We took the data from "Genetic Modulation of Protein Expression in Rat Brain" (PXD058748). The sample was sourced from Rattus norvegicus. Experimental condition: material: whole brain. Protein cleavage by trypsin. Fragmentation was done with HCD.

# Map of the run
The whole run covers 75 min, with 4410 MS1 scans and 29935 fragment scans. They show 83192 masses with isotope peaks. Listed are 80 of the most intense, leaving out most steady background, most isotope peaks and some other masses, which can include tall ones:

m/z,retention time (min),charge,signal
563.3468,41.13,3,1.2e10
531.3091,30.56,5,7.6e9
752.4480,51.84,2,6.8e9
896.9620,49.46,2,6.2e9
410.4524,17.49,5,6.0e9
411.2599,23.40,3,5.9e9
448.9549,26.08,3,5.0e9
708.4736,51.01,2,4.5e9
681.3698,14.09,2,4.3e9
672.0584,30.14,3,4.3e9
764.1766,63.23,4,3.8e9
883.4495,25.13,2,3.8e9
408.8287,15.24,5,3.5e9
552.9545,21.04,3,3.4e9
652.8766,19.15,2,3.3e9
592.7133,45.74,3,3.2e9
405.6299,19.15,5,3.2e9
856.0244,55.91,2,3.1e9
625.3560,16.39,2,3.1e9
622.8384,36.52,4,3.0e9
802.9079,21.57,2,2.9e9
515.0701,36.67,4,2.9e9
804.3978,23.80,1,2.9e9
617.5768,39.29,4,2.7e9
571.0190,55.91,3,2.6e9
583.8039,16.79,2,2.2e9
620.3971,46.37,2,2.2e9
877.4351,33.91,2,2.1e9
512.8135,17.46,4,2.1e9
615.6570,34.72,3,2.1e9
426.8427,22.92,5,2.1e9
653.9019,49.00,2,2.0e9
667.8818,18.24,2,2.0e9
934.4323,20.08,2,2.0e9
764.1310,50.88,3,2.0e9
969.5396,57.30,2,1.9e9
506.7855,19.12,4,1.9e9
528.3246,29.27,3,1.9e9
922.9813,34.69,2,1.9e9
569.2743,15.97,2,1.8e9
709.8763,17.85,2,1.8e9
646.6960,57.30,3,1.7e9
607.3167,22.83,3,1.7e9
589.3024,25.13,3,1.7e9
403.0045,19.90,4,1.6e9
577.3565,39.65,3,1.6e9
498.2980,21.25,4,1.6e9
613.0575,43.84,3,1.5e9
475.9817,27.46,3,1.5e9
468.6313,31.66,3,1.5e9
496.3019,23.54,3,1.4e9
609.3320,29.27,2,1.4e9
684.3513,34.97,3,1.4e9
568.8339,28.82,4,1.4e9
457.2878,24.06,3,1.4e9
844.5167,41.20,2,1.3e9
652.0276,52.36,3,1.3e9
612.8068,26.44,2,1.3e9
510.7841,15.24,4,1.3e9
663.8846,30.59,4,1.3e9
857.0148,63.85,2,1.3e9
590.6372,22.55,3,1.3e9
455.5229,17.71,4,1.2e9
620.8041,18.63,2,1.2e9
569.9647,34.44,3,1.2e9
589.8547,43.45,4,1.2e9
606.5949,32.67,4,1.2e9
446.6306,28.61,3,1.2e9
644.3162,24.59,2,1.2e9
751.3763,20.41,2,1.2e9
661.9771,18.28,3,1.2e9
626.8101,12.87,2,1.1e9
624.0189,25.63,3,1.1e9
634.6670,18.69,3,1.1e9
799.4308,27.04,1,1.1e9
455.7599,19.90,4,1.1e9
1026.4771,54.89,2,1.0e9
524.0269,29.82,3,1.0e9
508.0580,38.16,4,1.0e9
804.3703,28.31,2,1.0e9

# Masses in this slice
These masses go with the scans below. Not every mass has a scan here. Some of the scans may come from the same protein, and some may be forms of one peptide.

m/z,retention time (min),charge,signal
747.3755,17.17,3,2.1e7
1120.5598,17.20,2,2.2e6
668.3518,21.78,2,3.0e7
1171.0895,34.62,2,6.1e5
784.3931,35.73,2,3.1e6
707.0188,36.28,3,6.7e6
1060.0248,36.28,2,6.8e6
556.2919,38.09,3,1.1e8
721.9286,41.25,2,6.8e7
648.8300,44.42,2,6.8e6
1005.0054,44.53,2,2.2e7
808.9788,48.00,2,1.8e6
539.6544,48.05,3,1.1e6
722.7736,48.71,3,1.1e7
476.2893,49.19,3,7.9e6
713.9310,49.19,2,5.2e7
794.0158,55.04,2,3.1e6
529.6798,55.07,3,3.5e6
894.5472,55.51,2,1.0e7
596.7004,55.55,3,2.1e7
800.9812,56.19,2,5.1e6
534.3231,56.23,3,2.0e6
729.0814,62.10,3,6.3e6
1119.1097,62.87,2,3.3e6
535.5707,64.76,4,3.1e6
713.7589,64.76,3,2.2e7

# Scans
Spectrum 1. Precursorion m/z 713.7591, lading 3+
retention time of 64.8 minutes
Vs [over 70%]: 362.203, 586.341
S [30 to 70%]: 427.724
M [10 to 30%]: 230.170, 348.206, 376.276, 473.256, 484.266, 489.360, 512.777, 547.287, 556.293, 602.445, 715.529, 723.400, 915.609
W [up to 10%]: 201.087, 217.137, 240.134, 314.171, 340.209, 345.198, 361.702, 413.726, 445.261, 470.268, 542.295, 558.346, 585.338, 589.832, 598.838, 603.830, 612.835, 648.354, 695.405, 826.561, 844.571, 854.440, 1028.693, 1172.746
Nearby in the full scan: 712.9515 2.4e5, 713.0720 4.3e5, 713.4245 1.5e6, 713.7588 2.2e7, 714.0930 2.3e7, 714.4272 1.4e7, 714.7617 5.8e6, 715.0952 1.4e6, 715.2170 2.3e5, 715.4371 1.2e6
Putative IDs:
* [TMT6plex]-DGALHMIGSLAEILLK[TMT6plex]	99%
Labelled peaks: 376.276 (y1) | 489.360 (y2) | 602.445 (y3) | 715.529 (y4) | 844.571 (y5) | 915.609 (y6) | 1028.693 (y7) | 1172.746 (y9) | 345.198 (b1) | 473.256 (b3) | 586.341 (b4) | 723.400 (b5) | 362.203 (b5^2) | 854.440 (b6) | 427.724 (b6^2) | 484.266 (b7^2) | 512.777 (b8^2) | 556.293 (b9^2) | 612.835 (b10^2) | 648.354 (b11^2) | 826.561 (y5-H2O) | 547.287 (b9-H2O^2) | 603.830 (b10-H2O^2) | 445.261 (a3) | 558.346 (a4) | 695.405 (a5) | 201.087 (int. AE) | 314.171 (int. LAE) | 230.170 (tag ion)

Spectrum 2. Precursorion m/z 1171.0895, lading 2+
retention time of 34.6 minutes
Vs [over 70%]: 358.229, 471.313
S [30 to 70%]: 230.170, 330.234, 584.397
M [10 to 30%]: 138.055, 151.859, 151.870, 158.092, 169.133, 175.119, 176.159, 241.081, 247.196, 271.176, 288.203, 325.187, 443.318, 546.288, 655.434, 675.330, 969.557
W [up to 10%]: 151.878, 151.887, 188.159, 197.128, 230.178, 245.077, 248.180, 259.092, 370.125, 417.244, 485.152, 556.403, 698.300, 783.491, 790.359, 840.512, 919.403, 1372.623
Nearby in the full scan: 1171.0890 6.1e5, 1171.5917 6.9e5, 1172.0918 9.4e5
Putative IDs:
* [TMT6plex]-QLIAQGEPVQEEDEEELR	99%
Labelled peaks: 175.119 (y1) | 288.203 (y2) | 417.244 (y3) | 546.288 (y4) | 675.330 (y5) | 790.359 (y6) | 919.403 (y7) | 1372.623 (y11) | 358.229 (b1) | 471.313 (b2) | 584.397 (b3) | 655.434 (b4) | 783.491 (b5) | 840.512 (b6) | 969.557 (b7) | 158.092 (y1-NH3) | 271.176 (y2-NH3) | 330.234 (a1) | 443.318 (a2) | 556.403 (a3) | 169.133 (int. PV-CO) | 197.128 (int. PV) | 241.081 (int. EE-H2O) | 245.077 (int. ED) | 259.092 (int. EE) | 325.187 (int. PVQ) | 698.300 (int. PVQEED) | 230.170 (tag ion)

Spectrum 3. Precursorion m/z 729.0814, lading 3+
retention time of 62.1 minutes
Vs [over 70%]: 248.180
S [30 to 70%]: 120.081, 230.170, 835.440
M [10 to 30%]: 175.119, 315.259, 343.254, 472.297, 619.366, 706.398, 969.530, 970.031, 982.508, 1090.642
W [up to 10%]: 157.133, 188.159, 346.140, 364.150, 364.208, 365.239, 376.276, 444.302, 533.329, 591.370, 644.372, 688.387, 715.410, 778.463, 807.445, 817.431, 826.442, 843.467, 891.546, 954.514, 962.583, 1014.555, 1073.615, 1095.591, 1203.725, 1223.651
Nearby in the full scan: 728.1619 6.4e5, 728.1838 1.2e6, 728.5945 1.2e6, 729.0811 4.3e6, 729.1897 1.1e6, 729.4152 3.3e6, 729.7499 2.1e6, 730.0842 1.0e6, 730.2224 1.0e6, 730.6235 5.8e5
Putative IDs: no peptide assigned

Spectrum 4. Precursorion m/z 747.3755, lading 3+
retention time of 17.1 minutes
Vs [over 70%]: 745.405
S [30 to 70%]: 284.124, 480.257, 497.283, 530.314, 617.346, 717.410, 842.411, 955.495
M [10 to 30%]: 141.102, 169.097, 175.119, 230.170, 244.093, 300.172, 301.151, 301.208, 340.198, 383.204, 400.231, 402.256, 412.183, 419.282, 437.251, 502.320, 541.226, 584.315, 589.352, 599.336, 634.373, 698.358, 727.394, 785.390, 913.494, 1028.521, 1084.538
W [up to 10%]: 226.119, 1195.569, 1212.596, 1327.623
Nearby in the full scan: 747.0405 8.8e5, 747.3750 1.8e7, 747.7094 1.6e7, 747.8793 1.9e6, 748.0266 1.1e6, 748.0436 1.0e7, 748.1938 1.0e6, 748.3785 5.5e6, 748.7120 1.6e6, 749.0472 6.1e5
Putative IDs:
* [TMT6plex]-ATQSQPADQELGSNSPPQR	99%
Labelled peaks: 175.119 (y1) | 400.231 (y3) | 497.283 (y4) | 584.315 (y5) | 698.358 (y6) | 785.390 (y7) | 842.411 (y8) | 955.495 (y9) | 1084.538 (y10) | 1212.596 (y11) | 1327.623 (y12) | 301.208 (b1) | 402.256 (b2) | 530.314 (b3) | 617.346 (b4) | 745.405 (b5) | 913.494 (b7) | 1028.521 (b8) | 383.204 (y3-NH3) | 480.257 (y4-NH3) | 1195.569 (y11-NH3) | 599.336 (b4-H2O) | 727.394 (b5-H2O) | 502.320 (a3) | 589.352 (a4) | 717.410 (a5) | 141.102 (int. PA-CO) | 169.097 (int. PA) | 226.119 (int. QP) | 244.093 (int. DQ) | 284.124 (int. PAD) | 412.183 (int. QPAD) | 541.226 (int. PADQE) | 230.170 (tag ion)

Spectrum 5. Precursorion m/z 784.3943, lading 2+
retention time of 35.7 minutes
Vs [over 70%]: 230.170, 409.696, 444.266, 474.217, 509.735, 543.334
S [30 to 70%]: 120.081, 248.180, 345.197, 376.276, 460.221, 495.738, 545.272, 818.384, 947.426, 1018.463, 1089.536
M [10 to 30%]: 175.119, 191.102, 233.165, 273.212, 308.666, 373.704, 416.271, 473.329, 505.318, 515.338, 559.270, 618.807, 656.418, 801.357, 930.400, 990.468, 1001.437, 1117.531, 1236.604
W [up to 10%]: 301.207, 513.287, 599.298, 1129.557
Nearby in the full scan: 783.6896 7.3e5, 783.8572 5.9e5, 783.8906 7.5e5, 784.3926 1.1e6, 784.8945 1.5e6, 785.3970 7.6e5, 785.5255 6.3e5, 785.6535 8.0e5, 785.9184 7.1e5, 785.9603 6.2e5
Putative IDs:
* [TMT6plex]-DRDSDEAVFLTA	99%
Labelled peaks: 191.102 (y2) | 345.197 (b1) | 818.384 (b5) | 947.426 (b6) | 474.217 (b6^2) | 1018.463 (b7) | 509.735 (b7^2) | 1117.531 (b8) | 559.270 (b8^2) | 599.298 (b3-NH3) | 801.357 (b5-NH3) | 930.400 (b6-NH3) | 1001.437 (b7-NH3) | 990.468 (a7) | 1089.536 (a8) | 120.081 (imm(F)) | 230.170 (tag ion)

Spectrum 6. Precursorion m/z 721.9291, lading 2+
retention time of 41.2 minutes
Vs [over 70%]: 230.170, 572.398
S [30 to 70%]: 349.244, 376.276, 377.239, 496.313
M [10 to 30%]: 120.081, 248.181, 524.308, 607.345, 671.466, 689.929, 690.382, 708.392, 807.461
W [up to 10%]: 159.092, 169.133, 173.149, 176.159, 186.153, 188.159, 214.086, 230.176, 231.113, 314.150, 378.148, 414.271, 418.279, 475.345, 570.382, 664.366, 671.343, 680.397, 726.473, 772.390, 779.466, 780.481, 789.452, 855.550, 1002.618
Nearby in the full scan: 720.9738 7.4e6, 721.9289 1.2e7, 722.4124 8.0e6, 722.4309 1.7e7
Putative IDs:
* [TMT6plex]-FFM[Oxidation]TVPVK[TMT6plex]	99%
Labelled peaks: 376.276 (y1) | 475.345 (y2) | 572.398 (y3) | 671.466 (y4) | 377.239 (b1) | 524.308 (b2) | 671.343 (b3) | 772.390 (b4) | 855.550 (y6-CH4SO) | 1002.618 (y7-CH4SO) | 607.345 (b3-CH4SO) | 708.392 (b4-CH4SO) | 807.461 (b5-CH4SO) | 349.244 (a1) | 496.313 (a2) | 689.929 (p-CH4SO^2) | 120.081 (imm(F)) | 230.170 (tag ion)

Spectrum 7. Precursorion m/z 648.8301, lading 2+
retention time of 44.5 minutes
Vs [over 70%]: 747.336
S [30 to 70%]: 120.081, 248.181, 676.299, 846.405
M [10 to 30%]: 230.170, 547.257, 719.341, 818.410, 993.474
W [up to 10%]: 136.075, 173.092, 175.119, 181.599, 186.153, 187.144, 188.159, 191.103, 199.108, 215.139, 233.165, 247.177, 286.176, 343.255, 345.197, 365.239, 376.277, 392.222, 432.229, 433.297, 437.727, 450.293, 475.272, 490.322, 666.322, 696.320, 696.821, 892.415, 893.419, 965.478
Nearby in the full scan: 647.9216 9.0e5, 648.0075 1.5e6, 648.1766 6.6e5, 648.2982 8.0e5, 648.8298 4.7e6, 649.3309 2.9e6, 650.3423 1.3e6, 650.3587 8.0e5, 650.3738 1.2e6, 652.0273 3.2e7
Relative to scan 5, the neutral mass is about 271.13 Da lighter. The peaks in common include that scan's b1 and y2. Shifted by that mass: scan 5's b5 to 547.257 (b3 here), b6 to 676.299 (b4 here), b7 to 747.336 (b5 here), b8 to 846.405 (b6 here).
Putative IDs:
* [TMT6plex]-DSDEAVFLTA	99%
Labelled peaks: 191.103 (y2) | 345.197 (b1) | 432.229 (b2) | 547.257 (b3) | 676.299 (b4) | 747.336 (b5) | 846.405 (b6) | 993.474 (b7) | 173.092 (y2-H2O) | 286.176 (y3-H2O) | 719.341 (a5) | 818.410 (a6) | 965.478 (a7) | 187.144 (int. LT-CO) | 215.139 (int. LT) | 120.081 (imm(F)) | 230.170 (tag ion)

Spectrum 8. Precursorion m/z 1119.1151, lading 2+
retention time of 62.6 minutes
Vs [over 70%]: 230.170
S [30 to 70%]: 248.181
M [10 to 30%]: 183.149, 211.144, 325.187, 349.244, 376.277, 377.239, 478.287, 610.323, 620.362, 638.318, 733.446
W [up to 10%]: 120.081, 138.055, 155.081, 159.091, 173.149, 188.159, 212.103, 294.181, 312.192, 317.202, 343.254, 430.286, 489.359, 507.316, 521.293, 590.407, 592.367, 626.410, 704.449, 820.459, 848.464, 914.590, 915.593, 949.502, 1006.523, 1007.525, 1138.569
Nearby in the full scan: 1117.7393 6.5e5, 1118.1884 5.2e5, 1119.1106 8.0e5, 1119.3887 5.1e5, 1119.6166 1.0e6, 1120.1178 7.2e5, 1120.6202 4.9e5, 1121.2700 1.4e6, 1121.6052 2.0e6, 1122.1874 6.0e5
Putative IDs:
* [TMT6plex]-FTC[Carbamidomethyl]PLTGMWPINTLK[TMT6plex]	99%
Labelled peaks: 376.277 (y1) | 489.359 (y2) | 590.407 (y3) | 704.449 (y4) | 914.590 (y6) | 377.239 (b1) | 478.287 (b2) | 638.318 (b3) | 848.464 (b5) | 949.502 (b6) | 1006.523 (b7) | 349.244 (a1) | 610.323 (a3) | 820.459 (a5) | 294.181 (int. PLT-H2O) | 312.192 (int. PLT) | 325.187 (int. PIN) | 120.081 (imm(F)) | 159.091 (imm(W)) | 230.170 (tag ion) | 915.593 (y6 13C)

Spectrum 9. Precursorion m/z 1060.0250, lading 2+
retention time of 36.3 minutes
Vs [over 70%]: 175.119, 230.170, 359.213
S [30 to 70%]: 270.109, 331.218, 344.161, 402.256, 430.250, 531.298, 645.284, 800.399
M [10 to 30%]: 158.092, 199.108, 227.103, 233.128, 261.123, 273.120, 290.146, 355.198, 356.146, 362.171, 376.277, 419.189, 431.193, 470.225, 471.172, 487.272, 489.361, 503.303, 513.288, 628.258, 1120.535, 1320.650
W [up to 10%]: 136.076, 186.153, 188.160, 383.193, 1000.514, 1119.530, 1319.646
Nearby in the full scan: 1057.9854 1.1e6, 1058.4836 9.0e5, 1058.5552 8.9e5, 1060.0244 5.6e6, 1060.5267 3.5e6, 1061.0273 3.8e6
Putative IDs:
* [TMT6plex]-EATPGDISPYTIPEEDR	99%
Labelled peaks: 175.119 (y1) | 290.146 (y2) | 419.189 (y3) | 645.284 (y5) | 1119.530 (y9) | 1319.646 (y11) | 359.213 (b1) | 430.250 (b2) | 531.298 (b3) | 800.399 (b6) | 1000.514 (b8) | 158.092 (y1-NH3) | 273.120 (y2-NH3) | 628.258 (y5-NH3) | 513.288 (b3-H2O) | 331.218 (a1) | 402.256 (a2) | 503.303 (a3) | 199.108 (int. TP) | 227.103 (int. PE) | 233.128 (int. PY-CO) | 261.123 (int. PY) | 270.109 (int. PGD) | 344.161 (int. PYT-H2O) | 356.146 (int. PEE) | 362.171 (int. PYT) | 383.193 (int. PGDI) | 470.225 (int. PGDIS) | 471.172 (int. PEED) | 136.076 (imm(Y)) | 230.170 (tag ion) | 1120.535 (y9 13C)

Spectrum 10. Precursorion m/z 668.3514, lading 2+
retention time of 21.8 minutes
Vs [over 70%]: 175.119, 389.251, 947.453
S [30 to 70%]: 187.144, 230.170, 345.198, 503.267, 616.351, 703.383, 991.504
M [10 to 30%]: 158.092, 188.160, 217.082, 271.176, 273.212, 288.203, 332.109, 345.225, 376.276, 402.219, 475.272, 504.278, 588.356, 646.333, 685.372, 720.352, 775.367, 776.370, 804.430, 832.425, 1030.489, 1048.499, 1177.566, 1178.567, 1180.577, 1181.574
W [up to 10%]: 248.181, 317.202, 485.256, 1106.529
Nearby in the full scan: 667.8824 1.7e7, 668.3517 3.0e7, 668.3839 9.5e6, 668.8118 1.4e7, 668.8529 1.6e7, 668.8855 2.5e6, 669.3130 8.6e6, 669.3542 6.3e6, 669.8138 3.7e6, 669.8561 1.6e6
Putative IDs:
* [TMT6plex]-DGTISEDTIR	99%
Labelled peaks: 175.119 (y1) | 288.203 (y2) | 389.251 (y3) | 504.278 (y4) | 720.352 (y6) | 991.504 (y9) | 345.198 (b1) | 402.219 (b2) | 503.267 (b3) | 616.351 (b4) | 703.383 (b5) | 832.425 (b6) | 947.453 (b7) | 1048.499 (b8) | 158.092 (y1-NH3) | 271.176 (y2-NH3) | 485.256 (b3-H2O) | 685.372 (b5-H2O) | 1030.489 (b8-H2O) | 317.202 (a1) | 475.272 (a3) | 588.356 (a4) | 804.430 (a6) | 217.082 (int. SE) | 332.109 (int. SED) | 230.170 (tag ion)

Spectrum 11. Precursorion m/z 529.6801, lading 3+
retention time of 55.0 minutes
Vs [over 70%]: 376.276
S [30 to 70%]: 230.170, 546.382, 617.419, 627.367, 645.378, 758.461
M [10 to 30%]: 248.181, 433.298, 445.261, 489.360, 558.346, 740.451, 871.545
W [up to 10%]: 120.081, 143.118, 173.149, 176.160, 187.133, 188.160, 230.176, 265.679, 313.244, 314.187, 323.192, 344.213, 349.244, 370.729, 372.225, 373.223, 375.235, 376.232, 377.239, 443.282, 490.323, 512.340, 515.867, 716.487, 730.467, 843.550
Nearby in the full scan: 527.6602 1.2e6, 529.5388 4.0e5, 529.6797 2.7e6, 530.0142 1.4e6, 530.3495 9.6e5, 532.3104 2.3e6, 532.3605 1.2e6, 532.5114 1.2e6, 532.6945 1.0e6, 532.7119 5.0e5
Putative IDs:
* [TMT6plex]-NTISLLVAGLK[TMT6plex]	99%
Labelled peaks: 376.276 (y1) | 489.360 (y2) | 546.382 (y3) | 617.419 (y4) | 716.487 (y5) | 344.213 (b1) | 445.261 (b2) | 558.346 (b3) | 645.378 (b4) | 758.461 (b5) | 871.545 (b6) | 627.367 (b4-H2O) | 740.451 (b5-H2O) | 730.467 (a5) | 843.550 (a6) | 230.170 (tag ion)

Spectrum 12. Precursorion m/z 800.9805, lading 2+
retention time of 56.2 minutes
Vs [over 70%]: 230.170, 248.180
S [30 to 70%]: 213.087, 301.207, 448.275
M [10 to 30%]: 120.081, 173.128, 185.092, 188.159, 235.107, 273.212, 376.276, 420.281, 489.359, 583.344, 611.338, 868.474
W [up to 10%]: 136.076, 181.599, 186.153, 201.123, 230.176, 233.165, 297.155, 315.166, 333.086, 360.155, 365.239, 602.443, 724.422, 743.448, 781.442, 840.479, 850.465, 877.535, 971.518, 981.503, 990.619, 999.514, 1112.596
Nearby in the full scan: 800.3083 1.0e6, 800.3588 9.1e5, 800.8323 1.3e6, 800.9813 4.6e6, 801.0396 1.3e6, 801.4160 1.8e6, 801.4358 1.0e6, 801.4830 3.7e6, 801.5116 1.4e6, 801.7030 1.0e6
Putative IDs:
* [TMT6plex]-AFYLGSMLIK[TMT6plex]	99%
Labelled peaks: 376.276 (y1) | 489.359 (y2) | 602.443 (y3) | 877.535 (y6) | 990.619 (y7) | 301.207 (b1) | 448.275 (b2) | 611.338 (b3) | 724.422 (b4) | 781.442 (b5) | 868.474 (b6) | 999.514 (b7) | 1112.596 (b8) | 850.465 (b6-H2O) | 981.503 (b7-H2O) | 273.212 (a1) | 420.281 (a2) | 583.344 (a3) | 840.479 (a6) | 971.518 (a7) | 120.081 (imm(F)) | 136.076 (imm(Y)) | 230.170 (tag ion)

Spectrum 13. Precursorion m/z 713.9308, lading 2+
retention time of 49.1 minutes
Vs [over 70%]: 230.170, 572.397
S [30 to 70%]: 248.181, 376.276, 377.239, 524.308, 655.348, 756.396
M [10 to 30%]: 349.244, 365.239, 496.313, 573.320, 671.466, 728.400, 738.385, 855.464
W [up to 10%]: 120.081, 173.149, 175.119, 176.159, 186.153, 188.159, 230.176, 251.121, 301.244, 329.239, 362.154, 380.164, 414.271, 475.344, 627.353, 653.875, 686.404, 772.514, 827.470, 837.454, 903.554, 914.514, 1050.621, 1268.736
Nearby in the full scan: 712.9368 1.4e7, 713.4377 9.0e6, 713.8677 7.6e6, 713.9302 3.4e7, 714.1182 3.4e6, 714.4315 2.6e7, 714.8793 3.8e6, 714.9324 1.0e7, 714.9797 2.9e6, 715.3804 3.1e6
Against scan 6, the neutral mass is about 16.00 Da lighter. The peaks in common include scan 6's b1, b2, y1, y2, y3 and y4. Shifted by that mass: that scan's b3 to 655.348, b4 to 756.396.
Putative IDs:
* [TMT6plex]-FFMTVPVK[TMT6plex]	99%
Labelled peaks: 376.276 (y1) | 475.344 (y2) | 572.397 (y3) | 671.466 (y4) | 772.514 (y5) | 903.554 (y6) | 1050.621 (y7) | 377.239 (b1) | 524.308 (b2) | 655.348 (b3) | 756.396 (b4) | 855.464 (b5) | 738.385 (b4-H2O) | 837.454 (b5-H2O) | 349.244 (a1) | 496.313 (a2) | 627.353 (a3) | 728.400 (a4) | 827.470 (a5) | 362.154 (int. FMT-H2O) | 380.164 (int. FMT) | 120.081 (imm(F)) | 230.170 (tag ion)

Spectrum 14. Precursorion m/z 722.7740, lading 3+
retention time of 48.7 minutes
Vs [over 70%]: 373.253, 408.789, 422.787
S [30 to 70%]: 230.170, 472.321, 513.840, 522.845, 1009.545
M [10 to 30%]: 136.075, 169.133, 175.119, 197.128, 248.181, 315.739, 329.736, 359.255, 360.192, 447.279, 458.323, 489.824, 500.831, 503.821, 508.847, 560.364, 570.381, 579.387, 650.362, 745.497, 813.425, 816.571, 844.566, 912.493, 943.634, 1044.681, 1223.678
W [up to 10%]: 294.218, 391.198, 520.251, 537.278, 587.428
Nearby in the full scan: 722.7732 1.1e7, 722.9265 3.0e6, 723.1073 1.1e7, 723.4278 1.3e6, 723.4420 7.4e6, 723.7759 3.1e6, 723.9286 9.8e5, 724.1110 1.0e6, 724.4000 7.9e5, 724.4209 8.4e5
Putative IDs:
* [TMT6plex]-K[TMT6plex]ASVVTLPVYLNFTR	99%
Labelled peaks: 175.119 (y1) | 537.278 (y4) | 650.362 (y5) | 813.425 (y6) | 912.493 (y7) | 1009.545 (y8) | 1223.678 (y10) | 587.428 (b1) | 294.218 (b1^2) | 329.736 (b2^2) | 745.497 (b3) | 373.253 (b3^2) | 844.566 (b4) | 422.787 (b4^2) | 943.634 (b5) | 472.321 (b5^2) | 1044.681 (b6) | 522.845 (b6^2) | 579.387 (b7^2) | 520.251 (y4-NH3) | 513.840 (b6-H2O^2) | 570.381 (b7-H2O^2) | 816.571 (a4) | 169.133 (int. PV-CO) | 197.128 (int. PV) | 360.192 (int. PVY) | 391.198 (int. YLN) | 136.075 (imm(Y)) | 230.170 (tag ion)

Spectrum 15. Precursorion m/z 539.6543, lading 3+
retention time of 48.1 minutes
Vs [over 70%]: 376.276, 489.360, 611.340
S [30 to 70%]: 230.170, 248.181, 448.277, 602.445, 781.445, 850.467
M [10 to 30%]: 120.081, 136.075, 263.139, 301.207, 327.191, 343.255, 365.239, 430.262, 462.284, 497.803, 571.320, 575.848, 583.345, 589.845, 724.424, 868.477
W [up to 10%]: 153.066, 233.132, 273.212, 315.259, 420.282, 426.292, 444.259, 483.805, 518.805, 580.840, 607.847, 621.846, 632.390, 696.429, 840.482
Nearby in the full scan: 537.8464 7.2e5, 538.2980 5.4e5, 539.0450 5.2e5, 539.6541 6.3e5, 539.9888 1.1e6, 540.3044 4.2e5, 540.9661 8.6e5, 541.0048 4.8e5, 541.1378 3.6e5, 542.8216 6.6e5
Against scan 12, this peptide measures about 15.99 Da heavier. The peaks in common include scan 12's b2, b3, b4, b5, b6, y1, y2 and y3.
Putative IDs:
* [TMT6plex]-AFYLGSM[Oxidation]LIK[TMT6plex]	99%
Labelled peaks: 376.276 (y1) | 489.360 (y2) | 602.445 (y3) | 301.207 (b1) | 448.277 (b2) | 611.340 (b3) | 724.424 (b4) | 781.445 (b5) | 868.477 (b6) | 430.262 (b2-H2O) | 850.467 (b6-H2O) | 273.212 (a1) | 420.282 (a2) | 583.345 (a3) | 696.429 (a4) | 840.482 (a6) | 120.081 (imm(F)) | 136.075 (imm(Y)) | 230.170 (tag ion)

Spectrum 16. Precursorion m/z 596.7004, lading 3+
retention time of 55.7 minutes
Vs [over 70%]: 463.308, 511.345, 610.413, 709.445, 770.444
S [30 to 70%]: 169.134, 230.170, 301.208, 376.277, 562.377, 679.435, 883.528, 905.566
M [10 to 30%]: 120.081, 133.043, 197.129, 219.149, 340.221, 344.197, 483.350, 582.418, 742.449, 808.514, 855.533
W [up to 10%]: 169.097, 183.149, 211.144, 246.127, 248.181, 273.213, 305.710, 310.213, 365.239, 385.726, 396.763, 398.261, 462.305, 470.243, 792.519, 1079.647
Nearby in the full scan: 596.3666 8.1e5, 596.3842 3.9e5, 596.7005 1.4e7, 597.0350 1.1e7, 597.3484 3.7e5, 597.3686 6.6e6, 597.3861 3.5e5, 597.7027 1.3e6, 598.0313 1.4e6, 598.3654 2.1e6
Putative IDs:
* [TMT6plex]-APLVC[Carbamidomethyl]LPVFVSK[TMT6plex]	99%
Labelled peaks: 376.277 (y1) | 463.308 (y2) | 562.377 (y3) | 709.445 (y4) | 808.514 (y5) | 905.566 (y6) | 301.208 (b1) | 398.261 (b2) | 511.345 (b3) | 610.413 (b4) | 770.444 (b5) | 883.528 (b6) | 1079.647 (b8) | 273.213 (a1) | 483.350 (a3) | 582.418 (a4) | 742.449 (a5) | 855.533 (a6) | 169.134 (int. PV-CO) | 183.149 (int. PL-CO) | 197.129 (int. PV) | 211.144 (int. PL) | 310.213 (int. PLV) | 344.197 (int. PVF) | 470.243 (int. PLVC[Carbamidomethyl]) | 120.081 (imm(F)) | 133.043 (imm(C(cam))) | 230.170 (tag ion)

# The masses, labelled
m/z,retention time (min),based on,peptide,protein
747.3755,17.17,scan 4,[TMT6plex]-ATQSQPADQELGSNSPPQR,Dpp10
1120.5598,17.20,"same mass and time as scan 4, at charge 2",[TMT6plex]-ATQSQPADQELGSNSPPQR,Dpp10
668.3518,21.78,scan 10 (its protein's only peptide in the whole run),[TMT6plex]-DGTISEDTIR,Tsg101 (rests on one peptide)
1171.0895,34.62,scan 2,[TMT6plex]-QLIAQGEPVQEEDEEELR,Arhgef11
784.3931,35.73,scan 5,[TMT6plex]-DRDSDEAVFLTA,Mtmr7
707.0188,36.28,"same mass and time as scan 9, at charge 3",[TMT6plex]-EATPGDISPYTIPEEDR,Ipo7
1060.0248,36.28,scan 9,[TMT6plex]-EATPGDISPYTIPEEDR,Ipo7
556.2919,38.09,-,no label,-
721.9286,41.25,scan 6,[TMT6plex]-FFM[Oxidation]TVPVK[TMT6plex],Dpp10
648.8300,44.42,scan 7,[TMT6plex]-DSDEAVFLTA,Mtmr7
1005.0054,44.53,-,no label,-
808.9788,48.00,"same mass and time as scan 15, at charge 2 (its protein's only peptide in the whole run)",[TMT6plex]-AFYLGSM[Oxidation]LIK[TMT6plex],Anks1b (rests on one peptide)
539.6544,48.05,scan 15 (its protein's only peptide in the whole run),[TMT6plex]-AFYLGSM[Oxidation]LIK[TMT6plex],Anks1b (rests on one peptide)
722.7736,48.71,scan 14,[TMT6plex]-K[TMT6plex]ASVVTLPVYLNFTR,Dync1h1
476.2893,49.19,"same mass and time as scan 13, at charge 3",[TMT6plex]-FFMTVPVK[TMT6plex],Dpp10
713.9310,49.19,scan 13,[TMT6plex]-FFMTVPVK[TMT6plex],Dpp10
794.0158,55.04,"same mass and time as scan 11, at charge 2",[TMT6plex]-NTISLLVAGLK[TMT6plex],Dync1h1
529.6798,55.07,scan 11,[TMT6plex]-NTISLLVAGLK[TMT6plex],Dync1h1
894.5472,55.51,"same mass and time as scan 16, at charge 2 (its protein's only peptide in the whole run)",[TMT6plex]-APLVC[Carbamidomethyl]LPVFVSK[TMT6plex],Ester hydrolase C11orf54 homolog (Q5U2Q3) (rests on one peptide)
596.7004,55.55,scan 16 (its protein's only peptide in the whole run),[TMT6plex]-APLVC[Carbamidomethyl]LPVFVSK[TMT6plex],Ester hydrolase C11orf54 homolog (Q5U2Q3) (rests on one peptide)
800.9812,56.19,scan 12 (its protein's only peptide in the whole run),[TMT6plex]-AFYLGSMLIK[TMT6plex],Anks1b (rests on one peptide)
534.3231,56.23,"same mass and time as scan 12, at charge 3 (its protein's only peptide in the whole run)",[TMT6plex]-AFYLGSMLIK[TMT6plex],Anks1b (rests on one peptide)
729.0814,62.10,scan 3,no label,-
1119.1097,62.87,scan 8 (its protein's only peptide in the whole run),[TMT6plex]-FTC[Carbamidomethyl]PLTGMWPINTLK[TMT6plex],Apoh (rests on one peptide)
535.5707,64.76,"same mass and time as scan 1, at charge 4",[TMT6plex]-DGALHMIGSLAEILLK[TMT6plex],Ipo7
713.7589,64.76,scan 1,[TMT6plex]-DGALHMIGSLAEILLK[TMT6plex],Ipo7

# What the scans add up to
- Scans 1 and 9: 2 peptides of Importin 7 (Predicted), isoform CRA_c (Ipo7, A6I801). These scans cover residues 72-88 and 430-445 of its 1038 residues.
- Scans 4, 6 and 13: 2 peptides of Dipeptidyl peptidase like 10 (Dpp10, A0ABK0L8T6). These scans cover residues 16-34 and 343-350 of its 755 residues.
- Scans 5 and 7: 2 peptides of Myotubularin related protein 7 (Mtmr7, A0A8I6GGY0). These scans cover residues 673-684 of its 684 residues.
- Scans 11 and 14: 2 peptides of Cytoplasmic dynein 1 heavy chain 1 (Dync1h1, P38650). These scans cover residues 797-807 and 4599-4613 of its 4644 residues.